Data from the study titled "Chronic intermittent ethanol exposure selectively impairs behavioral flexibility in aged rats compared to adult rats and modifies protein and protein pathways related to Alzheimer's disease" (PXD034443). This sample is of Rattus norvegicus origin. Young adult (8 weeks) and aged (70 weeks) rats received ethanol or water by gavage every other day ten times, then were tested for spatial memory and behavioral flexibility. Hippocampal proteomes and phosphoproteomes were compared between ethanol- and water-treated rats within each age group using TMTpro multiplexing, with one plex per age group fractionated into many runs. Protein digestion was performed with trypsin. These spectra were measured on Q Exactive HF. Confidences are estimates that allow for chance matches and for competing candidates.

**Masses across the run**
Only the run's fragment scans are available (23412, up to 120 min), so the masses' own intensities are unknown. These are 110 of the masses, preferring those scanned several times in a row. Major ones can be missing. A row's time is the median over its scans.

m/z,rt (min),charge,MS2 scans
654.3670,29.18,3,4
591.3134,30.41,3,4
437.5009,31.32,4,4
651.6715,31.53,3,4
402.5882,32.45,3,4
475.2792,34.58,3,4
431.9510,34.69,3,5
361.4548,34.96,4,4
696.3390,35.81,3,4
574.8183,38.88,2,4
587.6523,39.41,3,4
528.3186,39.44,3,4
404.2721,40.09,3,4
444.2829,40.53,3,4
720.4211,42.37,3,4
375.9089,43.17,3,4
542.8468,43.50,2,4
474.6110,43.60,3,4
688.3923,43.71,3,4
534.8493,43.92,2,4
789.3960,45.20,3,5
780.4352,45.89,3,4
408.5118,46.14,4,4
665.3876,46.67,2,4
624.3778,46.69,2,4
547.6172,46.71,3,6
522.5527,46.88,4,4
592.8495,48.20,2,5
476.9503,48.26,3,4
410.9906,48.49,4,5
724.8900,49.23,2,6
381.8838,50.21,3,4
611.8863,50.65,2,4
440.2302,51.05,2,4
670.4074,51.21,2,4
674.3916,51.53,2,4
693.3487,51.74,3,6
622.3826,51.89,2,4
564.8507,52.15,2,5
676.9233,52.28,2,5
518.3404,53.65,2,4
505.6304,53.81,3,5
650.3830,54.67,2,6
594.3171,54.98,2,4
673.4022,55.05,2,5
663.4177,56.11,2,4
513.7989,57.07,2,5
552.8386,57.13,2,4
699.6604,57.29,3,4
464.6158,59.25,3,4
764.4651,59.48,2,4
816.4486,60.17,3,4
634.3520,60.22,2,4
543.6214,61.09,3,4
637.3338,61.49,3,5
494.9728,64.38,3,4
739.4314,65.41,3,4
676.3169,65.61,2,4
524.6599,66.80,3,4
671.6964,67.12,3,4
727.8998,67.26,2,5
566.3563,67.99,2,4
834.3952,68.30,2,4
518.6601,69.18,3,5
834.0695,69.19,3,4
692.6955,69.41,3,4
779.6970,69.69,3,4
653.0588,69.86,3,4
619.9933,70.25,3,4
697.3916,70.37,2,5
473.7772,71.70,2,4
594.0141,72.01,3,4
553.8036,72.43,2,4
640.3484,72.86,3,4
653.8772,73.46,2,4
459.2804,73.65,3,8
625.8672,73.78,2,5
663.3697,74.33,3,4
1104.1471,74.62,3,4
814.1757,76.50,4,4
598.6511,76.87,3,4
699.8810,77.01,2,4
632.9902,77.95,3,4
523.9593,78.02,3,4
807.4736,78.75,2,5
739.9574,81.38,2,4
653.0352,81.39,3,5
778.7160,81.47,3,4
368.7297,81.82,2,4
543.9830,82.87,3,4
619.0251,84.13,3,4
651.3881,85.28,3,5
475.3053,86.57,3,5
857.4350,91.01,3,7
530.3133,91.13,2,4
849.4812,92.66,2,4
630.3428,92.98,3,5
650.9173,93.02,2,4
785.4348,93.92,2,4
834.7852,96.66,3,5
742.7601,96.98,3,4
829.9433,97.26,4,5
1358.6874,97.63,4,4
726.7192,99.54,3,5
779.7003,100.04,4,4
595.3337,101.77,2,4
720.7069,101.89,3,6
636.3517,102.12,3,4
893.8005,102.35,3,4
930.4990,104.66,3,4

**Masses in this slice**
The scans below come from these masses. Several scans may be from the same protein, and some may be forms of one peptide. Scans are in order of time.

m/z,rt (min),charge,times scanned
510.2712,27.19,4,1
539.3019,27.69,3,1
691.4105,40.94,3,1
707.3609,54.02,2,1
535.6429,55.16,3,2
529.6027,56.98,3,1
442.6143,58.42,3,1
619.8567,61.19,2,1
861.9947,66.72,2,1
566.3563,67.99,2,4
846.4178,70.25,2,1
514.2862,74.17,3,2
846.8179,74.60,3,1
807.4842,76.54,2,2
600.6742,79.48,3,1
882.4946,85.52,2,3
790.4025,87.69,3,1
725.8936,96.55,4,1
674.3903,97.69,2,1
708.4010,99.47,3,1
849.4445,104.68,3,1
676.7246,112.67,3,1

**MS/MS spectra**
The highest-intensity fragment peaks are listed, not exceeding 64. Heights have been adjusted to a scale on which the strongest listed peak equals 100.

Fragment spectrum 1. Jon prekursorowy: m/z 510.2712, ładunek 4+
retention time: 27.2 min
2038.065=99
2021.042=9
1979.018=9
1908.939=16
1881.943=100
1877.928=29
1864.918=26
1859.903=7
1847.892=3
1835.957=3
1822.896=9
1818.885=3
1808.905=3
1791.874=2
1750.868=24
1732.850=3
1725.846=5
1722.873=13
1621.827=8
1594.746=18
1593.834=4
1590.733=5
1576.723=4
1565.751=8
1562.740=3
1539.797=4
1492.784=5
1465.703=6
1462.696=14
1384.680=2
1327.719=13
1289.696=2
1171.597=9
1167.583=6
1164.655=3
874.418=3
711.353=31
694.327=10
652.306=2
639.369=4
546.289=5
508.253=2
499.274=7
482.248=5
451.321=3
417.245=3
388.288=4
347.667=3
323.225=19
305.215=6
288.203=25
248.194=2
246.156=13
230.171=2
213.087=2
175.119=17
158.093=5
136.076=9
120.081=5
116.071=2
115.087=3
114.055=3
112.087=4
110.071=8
Peak identities: precursor at 2038.065 | b6 at 711.353 | y2 at 288.203 | b12 at 1750.868 | y1 at 175.119 | a12 at 1722.873 | y8 at 1327.719 | b6-17 at 694.327 | immonium Y at 136.076 | b11 at 1621.827 | b4 at 499.274 | cleaved tag at 305.215 | b10 at 1492.784 | y1-17 at 158.093 | b4-17 at 482.248 | y4 at 546.289 | y10 at 1539.797 | a11 at 1593.834 | immonium R-17 at 112.087 | y7 at 1164.655 | b7 at 874.418 | b12-18 at 1732.850 | y3 at 417.245 | b6-17^2 at 347.667 | b8-17 at 1289.696 | internal-PD at 213.087
Sequences that fit: {"RGERPDYK(+304.21)GEEELR": "99%"}
Protein: Serine/arginine repetitive matrix 2 (Srrm2, A0A8I6A2Y2)

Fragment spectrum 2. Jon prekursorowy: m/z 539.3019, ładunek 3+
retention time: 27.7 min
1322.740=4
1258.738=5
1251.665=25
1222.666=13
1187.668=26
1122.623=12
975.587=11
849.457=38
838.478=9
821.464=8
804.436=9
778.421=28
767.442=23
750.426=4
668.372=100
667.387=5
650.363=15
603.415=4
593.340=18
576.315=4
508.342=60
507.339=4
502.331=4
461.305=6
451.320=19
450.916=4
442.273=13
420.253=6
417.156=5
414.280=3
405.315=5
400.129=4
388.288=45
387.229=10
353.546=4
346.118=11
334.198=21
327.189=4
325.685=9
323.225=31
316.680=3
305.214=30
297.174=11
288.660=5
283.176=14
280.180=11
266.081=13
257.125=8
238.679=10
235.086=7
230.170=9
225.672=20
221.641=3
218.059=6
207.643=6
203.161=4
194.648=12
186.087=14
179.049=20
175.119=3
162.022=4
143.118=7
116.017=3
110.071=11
Peak identities: y3 at 668.372 | y2 at 508.342 | b5 at 849.457 | cleaved tag at 305.214 | b4 at 778.421 | y4 at 767.442 | y1 at 451.320 | b2 at 593.340 | b3 at 650.363 | internal-GQ at 186.087 | b2^2 at 297.174 | internal-C(+57.02)GQ at 346.118 | y5 at 838.478 | b3^2 at 325.685 | a5 at 821.464 | internal-GQA at 257.125 | internal-C(+57.02)G at 218.059 | b2-17^2 at 288.660 | internal-C(+57.02)GQA at 417.156 | a1 at 405.315 | a4 at 750.426 | b2-17 at 576.315 | b3-18^2 at 316.680
Sequences that fit: {"K(+304.21)C(+57.02)GQAVC(+57.02)GK(+304.21)": "95%"}
Protein: WD repeat and FYVE domain-containing protein 1 (Wdfy1, A0A0G2K3L8)

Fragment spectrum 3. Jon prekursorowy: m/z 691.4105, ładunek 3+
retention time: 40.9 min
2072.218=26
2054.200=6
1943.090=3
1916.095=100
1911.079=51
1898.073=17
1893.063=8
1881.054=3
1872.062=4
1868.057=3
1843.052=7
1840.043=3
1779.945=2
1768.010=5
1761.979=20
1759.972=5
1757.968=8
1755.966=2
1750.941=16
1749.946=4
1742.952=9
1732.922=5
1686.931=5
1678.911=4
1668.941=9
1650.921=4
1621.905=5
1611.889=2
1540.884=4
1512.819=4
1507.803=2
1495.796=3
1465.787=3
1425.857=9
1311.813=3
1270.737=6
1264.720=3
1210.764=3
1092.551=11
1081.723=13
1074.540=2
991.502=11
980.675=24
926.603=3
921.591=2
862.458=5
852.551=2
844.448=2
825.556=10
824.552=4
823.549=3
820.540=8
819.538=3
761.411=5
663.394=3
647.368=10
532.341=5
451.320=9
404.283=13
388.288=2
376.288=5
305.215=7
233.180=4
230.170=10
Peak identities: precursor at 2072.218 | y3 at 980.675 | y4 at 1081.723 | b1 at 404.283 | b7 at 1092.551 | b6 at 991.502 | b3 at 647.368 | y7 at 1425.857 | y1 at 451.320 | y9 at 1668.941 | cleaved tag at 305.215 | b4 at 761.411 | b5 at 862.458 | b9 at 1621.905 | b2 at 532.341 | a1 at 376.288 | y9-18 at 1650.921 | y8 at 1540.884 | y6 at 1311.813 | y5 at 1210.764 | b5-18 at 844.448 | b7-18 at 1074.540
Sequences that fit: {"(+304.21)-VQDNTETPK(+304.21)K(+304.21)": "99%"}
Protein: Rab proteins geranylgeranyltransferase component A 1 (Chm, P37727)

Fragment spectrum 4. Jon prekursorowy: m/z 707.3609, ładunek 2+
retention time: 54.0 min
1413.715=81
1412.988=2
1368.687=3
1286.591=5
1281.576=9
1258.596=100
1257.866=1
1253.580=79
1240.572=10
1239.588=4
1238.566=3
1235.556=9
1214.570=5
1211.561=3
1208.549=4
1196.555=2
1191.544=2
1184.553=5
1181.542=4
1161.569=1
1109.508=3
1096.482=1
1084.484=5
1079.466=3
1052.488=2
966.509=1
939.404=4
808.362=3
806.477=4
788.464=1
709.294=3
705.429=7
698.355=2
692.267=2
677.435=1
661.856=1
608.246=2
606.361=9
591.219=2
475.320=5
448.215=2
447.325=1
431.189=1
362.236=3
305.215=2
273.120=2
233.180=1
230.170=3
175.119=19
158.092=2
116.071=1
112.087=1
Peak identities: precursor at 1413.715 | y1 at 175.119 | b3 at 606.361 | b4 at 705.429 | b2 at 475.320 | b5 at 806.477 | y8 at 939.404 | b1 at 362.236 | y6 at 709.294 | y7 at 808.362 | y4 at 448.215 | y9 at 1052.488 | y2-17 at 273.120 | precursor-18^2 at 698.355 | y5 at 608.246 | y1-17 at 158.092 | y5-17 at 591.219 | y6-17 at 692.267 | cleaved tag at 305.215 | y4-17 at 431.189 | immonium R-17 at 112.087 | b5-18 at 788.464 | a2 at 447.325 | b6 at 966.509 | a4 at 677.435
Sequences that fit: {"(+304.21)-GLMVTC(+57.02)GTDR": "99%"}
Protein: WD repeat and FYVE domain-containing protein 1 (Wdfy1, A0A0G2K3L8)

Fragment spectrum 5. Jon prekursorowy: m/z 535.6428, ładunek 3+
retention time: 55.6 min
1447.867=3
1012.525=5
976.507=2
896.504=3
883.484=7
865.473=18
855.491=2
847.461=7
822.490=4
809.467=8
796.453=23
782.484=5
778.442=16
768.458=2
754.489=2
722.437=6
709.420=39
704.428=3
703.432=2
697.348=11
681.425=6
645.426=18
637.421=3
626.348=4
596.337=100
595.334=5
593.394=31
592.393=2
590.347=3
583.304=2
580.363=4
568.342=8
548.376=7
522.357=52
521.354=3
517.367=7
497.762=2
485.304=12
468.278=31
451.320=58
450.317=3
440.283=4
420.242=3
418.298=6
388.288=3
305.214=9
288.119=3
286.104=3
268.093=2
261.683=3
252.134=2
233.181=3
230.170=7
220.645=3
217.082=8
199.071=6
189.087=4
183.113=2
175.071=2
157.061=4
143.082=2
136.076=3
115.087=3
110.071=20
Peak identities: b2 at 596.337 | y1 at 451.320 | y2 at 522.357 | b3 at 709.420 | b1 at 468.278 | y3 at 593.394 | b4 at 796.453 | b5-18 at 865.473 | b4-18 at 778.442 | cleaved tag at 305.214 | a2 at 568.342 | internal-SE at 217.082 | y5 at 809.467 | b5 at 883.484 | y4 at 722.437 | internal-SE-18 at 199.071 | a3 at 681.425 | b6 at 1012.525 | internal-SS-18 at 157.061 | a1 at 440.283 | internal-SE-28 at 189.087 | y4-18 at 704.428 | internal-AA-28 at 115.087 | y2^2 at 261.683 | y6 at 896.504 | internal-SEA at 288.119 | immonium Y at 136.076 | a4 at 768.458 | internal-SS at 175.071 | internal-AA at 143.082 | a5 at 855.491
Sequences that fit: {"(+304.21)-YQLSSEAAK(+304.21)": "99%"}
Protein: Vacuolar protein sorting-associated protein 45 (Vps45, O08700)

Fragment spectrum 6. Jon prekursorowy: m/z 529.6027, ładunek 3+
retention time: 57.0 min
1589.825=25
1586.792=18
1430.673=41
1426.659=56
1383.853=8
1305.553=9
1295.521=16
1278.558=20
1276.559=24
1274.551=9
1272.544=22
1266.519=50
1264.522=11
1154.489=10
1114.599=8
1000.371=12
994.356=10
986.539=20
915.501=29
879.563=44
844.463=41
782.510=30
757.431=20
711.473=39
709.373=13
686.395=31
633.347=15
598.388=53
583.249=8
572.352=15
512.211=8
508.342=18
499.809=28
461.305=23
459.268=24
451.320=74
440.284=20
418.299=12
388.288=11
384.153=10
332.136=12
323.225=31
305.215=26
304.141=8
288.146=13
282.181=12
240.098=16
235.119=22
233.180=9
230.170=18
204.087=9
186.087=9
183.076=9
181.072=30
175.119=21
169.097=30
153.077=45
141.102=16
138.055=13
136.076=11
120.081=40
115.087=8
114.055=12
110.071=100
Peak identities: y8 at 844.463 | y6 at 686.395 | y9 at 915.501 | y4 at 459.268 | y1 at 175.119 | y10 at 986.539 | y7 at 757.431 | precursor at 1586.792 | b3-18 at 240.098 | y5 at 572.352 | b1 at 114.055 | b5-18 at 384.153 | b2-18 at 183.076 | b8-18 at 583.249 | b7-18 at 512.211 | y12 at 1114.599
Sequences that fit: {"(+42.01)-ASGSGAGAAASANLNAVR": "99%"}
Protein: Mitotic spindle organizing protein 1 (Mzt1, A0A8I5ZZ71)

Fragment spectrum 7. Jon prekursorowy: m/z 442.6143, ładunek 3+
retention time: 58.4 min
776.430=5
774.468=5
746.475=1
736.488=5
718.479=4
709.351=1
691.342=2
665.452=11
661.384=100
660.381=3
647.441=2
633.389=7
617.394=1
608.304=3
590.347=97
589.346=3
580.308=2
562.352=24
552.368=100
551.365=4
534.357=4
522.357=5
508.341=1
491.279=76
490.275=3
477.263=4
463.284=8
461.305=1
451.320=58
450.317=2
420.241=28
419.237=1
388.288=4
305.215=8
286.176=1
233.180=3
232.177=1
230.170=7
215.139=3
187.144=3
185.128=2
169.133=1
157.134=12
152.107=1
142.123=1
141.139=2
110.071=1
Peak identities: y2 at 552.368 | b4 at 661.384 | b3 at 590.347 | b2 at 491.279 | y1 at 451.320 | b1 at 420.241 | a3 at 562.352 | internal-AI-28 at 157.134 | y3 at 665.452 | cleaved tag at 305.215 | a2 at 463.284 | a4 at 633.389 | y4 at 736.488 | b5 at 774.468 | y2-18 at 534.357 | y4-18 at 718.479 | internal-IT-28 at 187.144 | internal-IT at 215.139 | internal-AI at 185.128 | y3-18 at 647.441 | a5 at 746.475 | internal-AIT at 286.176
Sequences that fit: {"(+304.21)-DAVAITK(+304.21)": "99%"}
Protein: Vacuolar protein sorting-associated protein 45 (Vps45, O08700)

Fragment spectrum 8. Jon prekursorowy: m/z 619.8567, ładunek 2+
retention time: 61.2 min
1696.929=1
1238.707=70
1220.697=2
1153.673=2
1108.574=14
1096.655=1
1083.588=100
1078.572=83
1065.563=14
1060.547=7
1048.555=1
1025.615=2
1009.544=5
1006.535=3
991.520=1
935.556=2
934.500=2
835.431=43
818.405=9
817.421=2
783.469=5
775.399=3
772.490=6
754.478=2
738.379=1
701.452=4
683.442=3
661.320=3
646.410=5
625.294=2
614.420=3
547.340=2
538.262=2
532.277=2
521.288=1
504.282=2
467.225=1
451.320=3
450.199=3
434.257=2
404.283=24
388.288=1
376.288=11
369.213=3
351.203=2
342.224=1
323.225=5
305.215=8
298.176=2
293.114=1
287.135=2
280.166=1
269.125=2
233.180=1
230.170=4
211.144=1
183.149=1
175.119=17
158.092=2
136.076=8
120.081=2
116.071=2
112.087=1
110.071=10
Peak identities: precursor at 1238.707 | y7 at 835.431 | b1 at 404.283 | y1 at 175.119 | a1 at 376.288 | y7-17 at 818.405 | immonium Y at 136.076 | cleaved tag at 305.215 | b5 at 772.490 | b4 at 701.452 | b3 at 614.420 | internal-PLSAYE at 661.320 | internal-PLSA at 369.213 | b4-18 at 683.442 | y3-17 at 450.199 | b5-18 at 754.478 | internal-PLS at 298.176 | y5 at 625.294 | internal-PLSAY at 532.277 | y2-17 at 287.135 | y1-17 at 158.092 | y4 at 538.262 | b6 at 935.556 | y7-18 at 817.421 | internal-PLS-18 at 280.166 | immonium R-17 at 112.087 | y6 at 738.379 | y3 at 467.225
Sequences that fit: {"(+304.21)-VPLSAYER": "99%"}
Protein: Serine/arginine repetitive matrix 2 (Srrm2, A0A8I6A2Y2)

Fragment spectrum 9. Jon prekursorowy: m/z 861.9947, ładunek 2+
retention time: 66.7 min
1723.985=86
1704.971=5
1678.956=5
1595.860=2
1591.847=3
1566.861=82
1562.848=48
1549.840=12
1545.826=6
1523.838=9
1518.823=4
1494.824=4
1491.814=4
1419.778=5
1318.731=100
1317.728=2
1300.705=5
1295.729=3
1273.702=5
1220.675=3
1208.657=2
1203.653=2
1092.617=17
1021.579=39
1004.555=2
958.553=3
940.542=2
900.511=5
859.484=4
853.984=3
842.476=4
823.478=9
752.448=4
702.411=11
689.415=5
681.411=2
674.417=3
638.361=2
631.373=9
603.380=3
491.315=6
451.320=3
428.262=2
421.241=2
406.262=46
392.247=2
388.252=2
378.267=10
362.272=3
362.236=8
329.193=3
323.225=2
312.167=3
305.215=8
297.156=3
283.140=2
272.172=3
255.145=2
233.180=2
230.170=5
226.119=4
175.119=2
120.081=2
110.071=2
Peak identities: b1 at 406.262 | y10 at 1021.579 | y11 at 1092.617 | b4 at 702.411 | a1 at 378.267 | b3 at 631.373 | y8 at 823.478 | cleaved tag at 305.215 | y13-17 at 1300.705 | b6 at 900.511 | y12 at 1220.675 | y2 at 272.172 | internal-PQA at 297.156 | y3 at 329.193 | b10 at 1295.729 | a4 at 674.417 | y3-17 at 312.167 | a3 at 603.380 | y2-17 at 255.145 | internal-PAN at 283.140 | y10-17 at 1004.555 | y13 at 1317.728 | y12-17 at 1203.653 | y1 at 175.119 | y6-17 at 638.361 | y4 at 428.262
Sequences that fit: {"(+304.21)-TPQAPTPANLVGPR": "99%"}
Protein: Serine/arginine repetitive matrix 2 (Srrm2, A0A8I6A2Y2)

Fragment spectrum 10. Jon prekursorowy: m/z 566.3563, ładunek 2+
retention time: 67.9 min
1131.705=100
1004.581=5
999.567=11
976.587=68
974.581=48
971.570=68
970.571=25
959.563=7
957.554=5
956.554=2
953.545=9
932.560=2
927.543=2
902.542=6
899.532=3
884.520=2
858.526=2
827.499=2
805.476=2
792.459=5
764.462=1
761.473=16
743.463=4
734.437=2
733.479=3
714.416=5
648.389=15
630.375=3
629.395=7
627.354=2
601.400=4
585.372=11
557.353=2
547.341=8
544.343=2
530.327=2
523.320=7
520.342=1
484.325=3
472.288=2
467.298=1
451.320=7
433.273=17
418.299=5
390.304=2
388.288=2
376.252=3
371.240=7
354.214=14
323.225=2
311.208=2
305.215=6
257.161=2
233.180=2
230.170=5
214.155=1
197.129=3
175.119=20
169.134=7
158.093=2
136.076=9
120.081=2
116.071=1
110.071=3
Peak identities: precursor at 1131.705 | y1 at 175.119 | b4 at 761.473 | b3 at 648.389 | y3-17 at 354.214 | y5 at 585.372 | b2 at 547.341 | y3 at 371.240 | cleaved tag at 305.215 | y6 at 714.416 | b1 at 418.299 | b4-18 at 743.463 | b3-18 at 630.375 | a4 at 733.479 | y4 at 484.325 | y1-17 at 158.093 | y2-17 at 257.161 | precursor-18^2 at 557.353 | a1 at 390.304 | b5 at 858.526 | y4-17 at 467.298
Sequences that fit: {"(+304.21)-LETLPVR": "99%"}
Protein: ProSAPiP1 protein, isoform CRA_a (Prosapip1, A6HQA3)

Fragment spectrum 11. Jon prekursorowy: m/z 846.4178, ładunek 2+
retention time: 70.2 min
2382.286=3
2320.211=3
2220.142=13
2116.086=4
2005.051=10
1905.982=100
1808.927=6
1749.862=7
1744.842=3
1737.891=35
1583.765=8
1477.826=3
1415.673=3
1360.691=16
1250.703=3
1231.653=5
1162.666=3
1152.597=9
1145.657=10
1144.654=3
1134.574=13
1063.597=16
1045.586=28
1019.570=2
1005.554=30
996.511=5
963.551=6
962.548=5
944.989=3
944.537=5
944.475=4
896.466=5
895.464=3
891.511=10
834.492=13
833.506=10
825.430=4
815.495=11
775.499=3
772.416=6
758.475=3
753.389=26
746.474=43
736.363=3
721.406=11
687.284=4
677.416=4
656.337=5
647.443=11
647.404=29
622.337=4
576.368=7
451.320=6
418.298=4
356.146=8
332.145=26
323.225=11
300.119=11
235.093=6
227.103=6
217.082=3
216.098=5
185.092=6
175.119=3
Peak identities: b7 at 1005.554 | y3 at 332.145 | b10 at 1360.691 | b5 at 834.492 | b4 at 721.406 | b6 at 891.511 | y2 at 235.093 | b9 at 1231.653 | y6 at 687.284 | b3 at 622.337 | y2-18 at 217.082
Sequences that fit: {"(+304.21)-ESTVLGNPEEPSE": "99%"}
Protein: Rab proteins geranylgeranyltransferase component A 1 (Chm, P37727)

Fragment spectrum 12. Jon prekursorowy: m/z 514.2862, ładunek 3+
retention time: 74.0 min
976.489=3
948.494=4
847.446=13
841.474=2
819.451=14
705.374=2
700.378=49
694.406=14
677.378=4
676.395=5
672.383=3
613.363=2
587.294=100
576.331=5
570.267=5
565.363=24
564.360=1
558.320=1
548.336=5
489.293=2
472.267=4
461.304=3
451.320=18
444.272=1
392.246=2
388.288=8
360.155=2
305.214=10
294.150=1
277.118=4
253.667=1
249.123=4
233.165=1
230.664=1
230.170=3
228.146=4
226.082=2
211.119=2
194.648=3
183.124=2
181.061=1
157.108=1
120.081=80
Peak identities: b5 at 587.294 | immonium F at 120.081 | b6 at 700.378 | y2 at 565.363 | y1 at 451.320 | a7 at 819.451 | y3 at 694.406 | b7 at 847.446 | cleaved tag at 305.214 | y3-18 at 676.395 | b5-17 at 570.267 | y2-17 at 548.336 | a8 at 948.494 | b4 at 472.267 | y3-17 at 677.378 | internal-FE at 277.118 | internal-FE-28 at 249.123 | b2 at 228.146 | b8 at 976.489 | a6 at 672.383 | internal-PFD at 360.155 | y4 at 841.474 | b2-17 at 211.119 | a4 at 444.272 | b5^2 at 294.150
Sequences that fit: {"RAPFDLFENK(+304.21)": "99%"}
Protein: Heat shock protein HSP 90-beta (Hsp90ab1, P34058)

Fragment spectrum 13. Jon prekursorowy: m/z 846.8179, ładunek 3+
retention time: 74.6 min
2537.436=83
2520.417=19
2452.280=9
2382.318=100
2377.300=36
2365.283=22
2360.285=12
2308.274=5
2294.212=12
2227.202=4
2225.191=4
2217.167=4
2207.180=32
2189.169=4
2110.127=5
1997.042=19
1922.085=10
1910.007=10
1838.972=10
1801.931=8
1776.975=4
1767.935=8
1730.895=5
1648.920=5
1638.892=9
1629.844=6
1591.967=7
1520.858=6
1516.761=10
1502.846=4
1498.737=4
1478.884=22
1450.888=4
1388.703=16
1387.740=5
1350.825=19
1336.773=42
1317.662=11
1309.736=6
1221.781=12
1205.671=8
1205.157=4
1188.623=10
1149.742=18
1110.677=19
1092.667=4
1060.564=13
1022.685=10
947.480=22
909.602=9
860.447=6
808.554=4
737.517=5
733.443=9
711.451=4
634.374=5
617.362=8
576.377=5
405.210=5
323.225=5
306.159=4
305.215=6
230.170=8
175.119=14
Peak identities: b8 at 1478.884 | y8 at 947.480 | b7 at 1350.825 | y12 at 1388.703 | y1 at 175.119 | y9 at 1060.564 | b6 at 1221.781 | y11 at 1317.662 | y10 at 1188.623 | y13 at 1516.761 | b12 at 1922.085 | b4 at 1022.685 | b3 at 909.602 | y16 at 1801.931 | y5 at 617.362 | b9 at 1591.967 | y14 at 1629.844 | y7 at 860.447 | cleaved tag at 305.215 | b1 at 737.517 | y15 at 1730.895 | y3 at 405.210 | a8 at 1450.888 | b2 at 808.554
Sequences that fit: {"(+304.21)-K(+304.21)ATLQAEQLSNELVTER": "99%"}
Protein: Myosin heavy chain 11 (Myh11, A0A8I5ZNN9)

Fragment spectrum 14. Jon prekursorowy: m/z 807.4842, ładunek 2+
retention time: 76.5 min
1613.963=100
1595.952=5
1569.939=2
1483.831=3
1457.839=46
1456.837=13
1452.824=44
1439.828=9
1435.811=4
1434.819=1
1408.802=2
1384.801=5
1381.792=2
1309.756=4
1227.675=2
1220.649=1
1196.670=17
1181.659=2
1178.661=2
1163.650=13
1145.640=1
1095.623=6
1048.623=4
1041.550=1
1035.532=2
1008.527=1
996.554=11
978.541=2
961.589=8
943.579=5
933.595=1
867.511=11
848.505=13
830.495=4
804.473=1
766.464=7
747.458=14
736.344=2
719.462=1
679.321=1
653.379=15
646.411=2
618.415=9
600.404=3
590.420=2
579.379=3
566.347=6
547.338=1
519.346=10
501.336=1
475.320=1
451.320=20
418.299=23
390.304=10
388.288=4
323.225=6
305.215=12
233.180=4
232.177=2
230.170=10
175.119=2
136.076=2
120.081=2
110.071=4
Peak identities: precursor at 1613.963 | b1 at 418.299 | y1 at 451.320 | y8 at 1196.670 | y3 at 653.379 | b4 at 747.458 | b5 at 848.505 | b8 at 1163.650 | cleaved tag at 305.215 | y6 at 996.554 | y5 at 867.511 | b2 at 519.346 | a1 at 390.304 | b3 at 618.415 | b6 at 961.589 | y4 at 766.464 | y2 at 566.347 | y7 at 1095.623 | b6-18 at 943.579 | b7 at 1048.623 | b5-18 at 830.495 | b3-18 at 600.404 | a3 at 590.420 | y6-18 at 978.541 | y8-18 at 1178.661 | a6 at 933.595 | b8-18 at 1145.640 | a4 at 719.462 | b2-18 at 501.336
Sequences that fit: {"(+304.21)-ITVETLSDK(+304.21)": "99%"}
Protein: Leucine-rich repeat neuronal protein 1 (Lrrn1, Q32Q07)

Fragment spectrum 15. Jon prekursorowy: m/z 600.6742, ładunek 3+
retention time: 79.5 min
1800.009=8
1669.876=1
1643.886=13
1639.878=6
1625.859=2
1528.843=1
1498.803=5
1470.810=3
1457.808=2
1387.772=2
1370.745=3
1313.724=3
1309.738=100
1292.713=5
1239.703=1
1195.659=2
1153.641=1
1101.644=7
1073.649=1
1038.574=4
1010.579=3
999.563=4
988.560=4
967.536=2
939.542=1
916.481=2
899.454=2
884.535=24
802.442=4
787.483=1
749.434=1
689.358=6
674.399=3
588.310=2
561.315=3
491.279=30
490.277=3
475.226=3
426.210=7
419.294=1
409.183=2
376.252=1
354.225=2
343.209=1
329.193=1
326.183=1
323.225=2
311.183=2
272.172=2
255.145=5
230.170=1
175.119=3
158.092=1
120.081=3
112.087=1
Peak identities: y12 at 1309.738 | b2 at 491.279 | y8 at 884.535 | precursor at 1800.009 | internal-DPGR at 426.210 | y2-17 at 255.145 | y9 at 999.563 | y5 at 561.315 | y6 at 674.399 | y1 at 175.119 | immonium F at 120.081 | y4 at 490.277 | b11 at 1457.808 | y2 at 272.172 | b6 at 916.481 | internal-PGR at 311.183 | b6-17 at 899.454 | y11-17 at 1195.659 | y6-17^2 at 329.193 | b1 at 376.252 | y7 at 787.483 | immonium R-17 at 112.087 | b9 at 1239.703 | y3-17 at 326.183 | b12 at 1528.843 | y3 at 343.209 | y1-17 at 158.092
Sequences that fit: {"(+304.21)-ADPGRDPLLAFAPR": "99%"}
Protein: ProSAPiP1 protein, isoform CRA_a (Prosapip1, A6HQA3)

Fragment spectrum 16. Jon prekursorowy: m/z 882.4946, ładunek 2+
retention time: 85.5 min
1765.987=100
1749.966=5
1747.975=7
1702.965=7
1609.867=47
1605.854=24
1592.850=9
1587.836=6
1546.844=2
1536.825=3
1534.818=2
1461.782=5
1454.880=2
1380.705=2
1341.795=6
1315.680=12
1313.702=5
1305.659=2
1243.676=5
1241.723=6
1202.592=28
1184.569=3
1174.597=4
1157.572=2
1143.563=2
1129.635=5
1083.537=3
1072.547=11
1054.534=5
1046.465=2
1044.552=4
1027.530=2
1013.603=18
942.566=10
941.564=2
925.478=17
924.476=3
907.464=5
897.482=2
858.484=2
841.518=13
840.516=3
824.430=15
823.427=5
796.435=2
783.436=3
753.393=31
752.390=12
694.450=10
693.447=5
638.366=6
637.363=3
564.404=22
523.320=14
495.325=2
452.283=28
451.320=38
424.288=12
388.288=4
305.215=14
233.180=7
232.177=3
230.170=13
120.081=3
Peak identities: nothing assigned
Sequences that fit: not identified

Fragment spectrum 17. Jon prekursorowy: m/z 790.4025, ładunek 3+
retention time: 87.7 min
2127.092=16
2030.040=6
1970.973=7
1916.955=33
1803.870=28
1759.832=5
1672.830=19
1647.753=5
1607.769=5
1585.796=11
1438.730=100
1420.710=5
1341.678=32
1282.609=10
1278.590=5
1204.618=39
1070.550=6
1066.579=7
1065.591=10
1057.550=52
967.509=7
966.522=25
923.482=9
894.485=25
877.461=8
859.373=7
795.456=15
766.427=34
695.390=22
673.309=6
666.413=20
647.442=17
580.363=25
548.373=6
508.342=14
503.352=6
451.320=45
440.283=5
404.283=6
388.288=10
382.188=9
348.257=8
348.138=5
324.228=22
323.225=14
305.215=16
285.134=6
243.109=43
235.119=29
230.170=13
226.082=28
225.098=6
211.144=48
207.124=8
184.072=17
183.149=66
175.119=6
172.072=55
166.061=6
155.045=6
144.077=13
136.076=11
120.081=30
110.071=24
Peak identities: y9 at 1438.730 | internal-PI-28 at 183.149 | b2 at 172.072 | y6 at 1057.550 | internal-PI at 211.144 | y1 at 451.320 | b3 at 243.109 | y7 at 1204.618 | y4 at 766.427 | y13 at 1916.955 | y8 at 1341.678 | immonium F at 120.081 | internal-PH at 235.119 | y12 at 1803.870 | b3-17 at 226.082 | y2 at 580.363 | y5 at 894.485 | immonium H at 110.071 | internal-PII at 324.228 | y3 at 695.390 | y11 at 1672.830 | y15 at 2127.092 | cleaved tag at 305.215 | a2 at 144.077 | immonium Y at 136.076 | y10 at 1585.796 | internal-FPH at 382.188 | y5-17 at 877.461 | internal-PH-28 at 207.124 | internal-PHFYQ at 673.309 | y14 at 2030.040 | b2-17 at 155.045 | b3-18 at 225.098 | internal-HF at 285.134 | y9-18 at 1420.710
Sequences that fit: {"NGAPIIMSFPHFYQADEK(+304.21)": "99%"}
Protein: Lysosome membrane protein 2 (Scarb2, P27615)

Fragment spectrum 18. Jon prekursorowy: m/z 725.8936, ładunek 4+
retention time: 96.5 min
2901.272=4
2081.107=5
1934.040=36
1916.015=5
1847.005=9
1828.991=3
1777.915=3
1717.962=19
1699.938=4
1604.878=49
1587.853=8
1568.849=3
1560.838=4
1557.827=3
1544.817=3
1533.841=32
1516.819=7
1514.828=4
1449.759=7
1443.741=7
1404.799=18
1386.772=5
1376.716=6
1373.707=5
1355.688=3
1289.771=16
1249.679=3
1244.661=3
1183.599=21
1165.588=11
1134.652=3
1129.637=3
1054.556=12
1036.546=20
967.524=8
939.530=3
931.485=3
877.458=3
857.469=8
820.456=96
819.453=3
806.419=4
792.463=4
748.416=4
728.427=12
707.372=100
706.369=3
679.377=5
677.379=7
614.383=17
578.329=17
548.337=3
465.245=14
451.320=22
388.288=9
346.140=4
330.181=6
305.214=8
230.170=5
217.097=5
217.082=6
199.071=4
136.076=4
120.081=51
Peak identities: b3 at 707.372 | b4 at 820.456 | immonium F at 120.081 | y8 at 1604.878 | y11 at 1934.040 | y7 at 1533.841 | y1 at 451.320 | b7 at 1183.599 | b6-18 at 1036.546 | y9 at 1717.962 | y6 at 1404.799 | y2 at 614.383 | b2 at 578.329 | y5 at 1289.771 | b1 at 465.245 | y3 at 728.427 | b6 at 1054.556 | b7-18 at 1165.588 | y10 at 1847.005 | y4 at 857.469 | y8-17 at 1587.853 | cleaved tag at 305.214 | b5 at 967.524 | internal-EDK(+304.21) at 677.379 | y7-17 at 1516.819 | internal-SE at 217.082 | y11-18 at 1916.015 | y12 at 2081.107 | a3 at 679.377 | y9-18 at 1699.938 | internal-AEDK(+304.21) at 748.416 | a4 at 792.463 | immonium Y at 136.076 | internal-SE-18 at 199.071 | internal-EDK(+304.21)E at 806.419 | y10-18 at 1828.991 | a5 at 939.530 | internal-DK(+304.21) at 548.337
Sequences that fit: {"(+304.21)-C(+57.02)LELFSELAEDK(+304.21)ENYK(+304.21)": "99%"}
Protein: Heat shock protein HSP 90-beta (Hsp90ab1, P34058)

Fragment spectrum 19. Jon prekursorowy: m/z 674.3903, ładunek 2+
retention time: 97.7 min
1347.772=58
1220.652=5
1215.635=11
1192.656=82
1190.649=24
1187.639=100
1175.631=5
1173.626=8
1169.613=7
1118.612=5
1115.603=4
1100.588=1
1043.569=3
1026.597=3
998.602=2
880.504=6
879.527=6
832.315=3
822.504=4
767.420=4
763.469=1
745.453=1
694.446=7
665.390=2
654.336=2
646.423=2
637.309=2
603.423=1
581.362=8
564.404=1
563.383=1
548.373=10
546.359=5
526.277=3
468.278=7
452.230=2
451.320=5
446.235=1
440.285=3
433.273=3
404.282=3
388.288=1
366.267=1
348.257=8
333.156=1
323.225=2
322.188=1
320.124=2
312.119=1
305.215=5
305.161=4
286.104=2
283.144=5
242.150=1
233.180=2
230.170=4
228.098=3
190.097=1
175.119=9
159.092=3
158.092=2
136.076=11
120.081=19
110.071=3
Peak identities: precursor at 1347.772 | immonium F at 120.081 | immonium Y at 136.076 | y1 at 175.119 | b2 at 581.362 | b1 at 468.278 | b3 at 694.446 | y7 at 880.504 | b5 at 879.527 | cleaved tag at 305.215 | b4 at 822.504 | y6 at 767.420 | y2-17 at 305.161 | a1 at 440.285 | b6 at 1026.597 | y4 at 526.277 | y1-17 at 158.092 | y5 at 654.336 | a6 at 998.602 | precursor-18^2 at 665.390 | y5-17 at 637.309 | y3-17 at 452.230 | y2 at 322.188 | internal-QGF at 333.156
Sequences that fit: {"(+304.21)-YILQGFFR": "99%"}
Protein: Tether containing UBX domain for GLUT4 (Aspscr1, A6HLH6)

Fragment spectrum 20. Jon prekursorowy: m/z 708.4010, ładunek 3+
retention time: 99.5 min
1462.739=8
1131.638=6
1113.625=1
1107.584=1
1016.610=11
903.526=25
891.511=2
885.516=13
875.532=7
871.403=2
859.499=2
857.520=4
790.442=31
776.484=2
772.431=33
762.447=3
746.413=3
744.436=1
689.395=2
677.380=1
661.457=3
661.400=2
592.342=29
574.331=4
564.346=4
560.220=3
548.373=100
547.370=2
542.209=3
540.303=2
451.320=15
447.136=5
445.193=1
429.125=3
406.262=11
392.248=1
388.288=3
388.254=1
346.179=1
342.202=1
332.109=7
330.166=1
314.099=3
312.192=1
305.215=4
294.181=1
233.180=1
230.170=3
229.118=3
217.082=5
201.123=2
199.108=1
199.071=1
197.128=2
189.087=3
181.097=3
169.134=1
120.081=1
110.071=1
Peak identities: y2 at 548.373 | b4-18 at 772.431 | b4 at 790.442 | b2 at 592.342 | b5 at 903.526 | y1 at 451.320 | b5-18 at 885.516 | b6 at 1016.610 | b1 at 406.262 | b10 at 1462.739 | a5 at 875.532 | internal-DTD at 332.109 | b7 at 1131.638 | internal-DT at 217.082 | internal-DTDD at 447.136 | a2 at 564.346 | cleaved tag at 305.215 | b2-18 at 574.331 | internal-PT-18 at 181.097 | a4 at 762.447 | y3 at 661.457 | internal-DTD-18 at 314.099 | internal-LD at 229.118 | internal-DT-28 at 189.087 | internal-PTILD at 540.303 | y4 at 776.484 | b3 at 689.395 | a3 at 661.400 | y5 at 891.511 | internal-LD-28 at 201.123 | internal-LDT at 330.166 | internal-ILD at 342.202 | internal-DT-18 at 199.071 | internal-PTI-18 at 294.181 | internal-PT at 199.108 | internal-PTI at 312.192 | internal-LDTD at 445.193 | y7 at 1107.584 | b7-18 at 1113.625
Sequences that fit: {"(+304.21)-TWPTILDTDDIPK(+304.21)": "99%"}
Protein: Disco-interacting protein 2 homolog A (Dip2a, F1LZ43)

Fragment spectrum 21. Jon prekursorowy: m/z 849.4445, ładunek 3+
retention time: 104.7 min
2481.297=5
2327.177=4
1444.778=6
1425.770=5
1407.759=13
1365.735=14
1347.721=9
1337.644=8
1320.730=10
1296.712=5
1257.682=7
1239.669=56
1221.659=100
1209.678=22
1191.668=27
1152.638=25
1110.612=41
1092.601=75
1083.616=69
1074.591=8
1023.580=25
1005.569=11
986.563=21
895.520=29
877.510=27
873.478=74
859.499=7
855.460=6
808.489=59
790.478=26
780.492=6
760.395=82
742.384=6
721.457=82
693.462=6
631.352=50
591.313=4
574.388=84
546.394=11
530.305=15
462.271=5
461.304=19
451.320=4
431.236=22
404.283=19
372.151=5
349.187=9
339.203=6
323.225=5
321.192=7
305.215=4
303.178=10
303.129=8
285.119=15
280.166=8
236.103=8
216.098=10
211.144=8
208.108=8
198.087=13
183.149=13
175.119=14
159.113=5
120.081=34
Peak identities: b3 at 574.388 | b4 at 721.457 | y6 at 760.395 | b8-18 at 1092.601 | y7 at 873.478 | y9 at 1083.616 | b5 at 808.489 | y11-98 at 1239.669 | y5 at 631.352 | b8 at 1110.612 | immonium F at 120.081 | b6 at 895.520 | b6-18 at 877.510 | b9-18 at 1191.668 | b5-18 at 790.478 | y10-98 at 1152.638 | b7 at 1023.580 | b9 at 1209.678 | y3 at 431.236 | y8 at 986.563 | b2 at 461.304 | b1 at 404.283 | internal-SSQ-18 at 285.119 | y4 at 530.305 | y1 at 175.119 | b11-98 at 1365.735 | internal-PL-28 at 183.149 | internal-SQ-18 at 198.087 | a3 at 546.394 | b7-18 at 1005.569 | internal-SQ at 216.098 | y2 at 303.178 | internal-SSQ at 303.129 | internal-PL at 211.144 | y11 at 1337.644 | y7-18 at 855.460 | y6-18 at 742.384 | a5 at 780.492 | a4 at 693.462 | y13-98 at 1425.770 | b10 at 1296.712 | cleaved tag at 305.215
Sequences that fit: {"(+304.21)-VGIFSSQSVSS(+79.97)PLLETVQQR": "99%"}
Protein: Serine/arginine repetitive matrix 2 (Srrm2, A0A8I6A2Y2)

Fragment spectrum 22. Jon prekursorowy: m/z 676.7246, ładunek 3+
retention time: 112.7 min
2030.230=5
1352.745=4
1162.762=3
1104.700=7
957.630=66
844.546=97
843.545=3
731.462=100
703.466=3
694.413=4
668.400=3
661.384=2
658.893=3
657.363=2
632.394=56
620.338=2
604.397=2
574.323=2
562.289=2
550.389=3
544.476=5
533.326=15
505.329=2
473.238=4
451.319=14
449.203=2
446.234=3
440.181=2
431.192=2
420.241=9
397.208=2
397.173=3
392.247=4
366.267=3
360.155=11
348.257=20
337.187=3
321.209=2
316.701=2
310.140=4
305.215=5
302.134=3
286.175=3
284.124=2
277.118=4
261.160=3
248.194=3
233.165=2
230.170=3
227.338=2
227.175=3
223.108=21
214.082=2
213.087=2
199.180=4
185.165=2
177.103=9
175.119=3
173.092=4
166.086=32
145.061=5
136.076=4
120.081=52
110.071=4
Peak identities: b4 at 731.462 | b5 at 844.546 | b6 at 957.630 | b3 at 632.394 | immonium F at 120.081 | y1 at 166.086 | y2 at 223.108 | b2 at 533.326 | b1 at 420.241 | b7 at 1104.700 | internal-SG at 145.061 | cleaved tag at 305.215 | a1 at 392.247 | y3 at 310.140 | internal-LL-28 at 199.180 | internal-FE at 277.118 | internal-TA at 173.092 | internal-LL at 227.175 | internal-TAL at 286.175 | internal-ETA at 302.134 | a4 at 703.466 | internal-LF at 261.160 | y4 at 397.173 | a2 at 505.329 | internal-ETA-18 at 284.124 | internal-LF-28 at 233.165 | a3 at 604.397 | internal-FETA at 449.203
Sequences that fit: {"(+304.21)-DLVVLLFETALLSSGF": "99%"}
Protein: Heat shock protein HSP 90-beta (Hsp90ab1, P34058)

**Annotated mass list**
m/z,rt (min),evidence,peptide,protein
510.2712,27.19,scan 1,RGERPDYK(+304.21)GEEELR,Srrm2
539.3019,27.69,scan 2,K(+304.21)C(+57.02)GQAVC(+57.02)GK(+304.21),Wdfy1
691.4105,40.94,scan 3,(+304.21)-VQDNTETPK(+304.21)K(+304.21),Chm
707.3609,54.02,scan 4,(+304.21)-GLMVTC(+57.02)GTDR,Wdfy1
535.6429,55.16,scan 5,(+304.21)-YQLSSEAAK(+304.21),Vps45
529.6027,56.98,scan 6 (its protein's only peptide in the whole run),(+42.01)-ASGSGAGAAASANLNAVR,Mzt1 (rests on one peptide)
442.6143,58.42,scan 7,(+304.21)-DAVAITK(+304.21),Vps45
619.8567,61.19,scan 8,(+304.21)-VPLSAYER,Srrm2
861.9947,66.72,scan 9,(+304.21)-TPQAPTPANLVGPR,Srrm2
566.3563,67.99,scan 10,(+304.21)-LETLPVR,Prosapip1
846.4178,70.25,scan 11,(+304.21)-ESTVLGNPEEPSE,Chm
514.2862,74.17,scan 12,RAPFDLFENK(+304.21),Hsp90ab1
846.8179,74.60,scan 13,(+304.21)-K(+304.21)ATLQAEQLSNELVTER,Myh11
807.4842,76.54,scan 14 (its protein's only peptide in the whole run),(+304.21)-ITVETLSDK(+304.21),Lrrn1 (rests on one peptide)
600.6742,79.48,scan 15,(+304.21)-ADPGRDPLLAFAPR,Prosapip1
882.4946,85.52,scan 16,unknown,-
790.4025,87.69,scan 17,NGAPIIMSFPHFYQADEK(+304.21),Scarb2
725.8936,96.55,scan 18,(+304.21)-C(+57.02)LELFSELAEDK(+304.21)ENYK(+304.21),Hsp90ab1
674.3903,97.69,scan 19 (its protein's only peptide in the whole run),(+304.21)-YILQGFFR,Aspscr1 (rests on one peptide)
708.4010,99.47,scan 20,(+304.21)-TWPTILDTDDIPK(+304.21),Dip2a
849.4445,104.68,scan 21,(+304.21)-VGIFSSQSVSS(+79.97)PLLETVQQR,Srrm2
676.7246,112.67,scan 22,(+304.21)-DLVVLLFETALLSSGF,Hsp90ab1

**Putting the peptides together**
- Scans 1, 8, 9 and 21: 4 peptides of Serine/arginine repetitive matrix 2 (Srrm2, A0A8I6A2Y2). These scans cover residues 30-43, 1352-1371, 2285-2298 and 2341-2348 of its 2707 residues.
- Scans 2 and 4: 2 peptides of WD repeat and FYVE domain-containing protein 1 (Wdfy1, A0A0G2K3L8). These scans cover residues 316-324 and 379-388 of its 410 residues.
- Scans 3 and 11: 2 peptides of Rab proteins geranylgeranyltransferase component A 1 (Chm, P37727). These scans cover residues 200-209 and 638-650 of its 650 residues.
- Scans 5 and 7: 2 peptides of Vacuolar protein sorting-associated protein 45 (Vps45, O08700). These scans cover residues 177-185 and 444-450 of its 570 residues.
- Scans 10 and 15: 2 peptides of ProSAPiP1 protein, isoform CRA_a (Prosapip1, A6HQA3). These scans cover residues 34-54 of its 587 residues.
- Scans 12, 18 and 22: 3 peptides of Heat shock protein HSP 90-beta (Hsp90ab1, P34058). These scans cover residues 338-347, 412-427 and 653-668 of its 724 residues.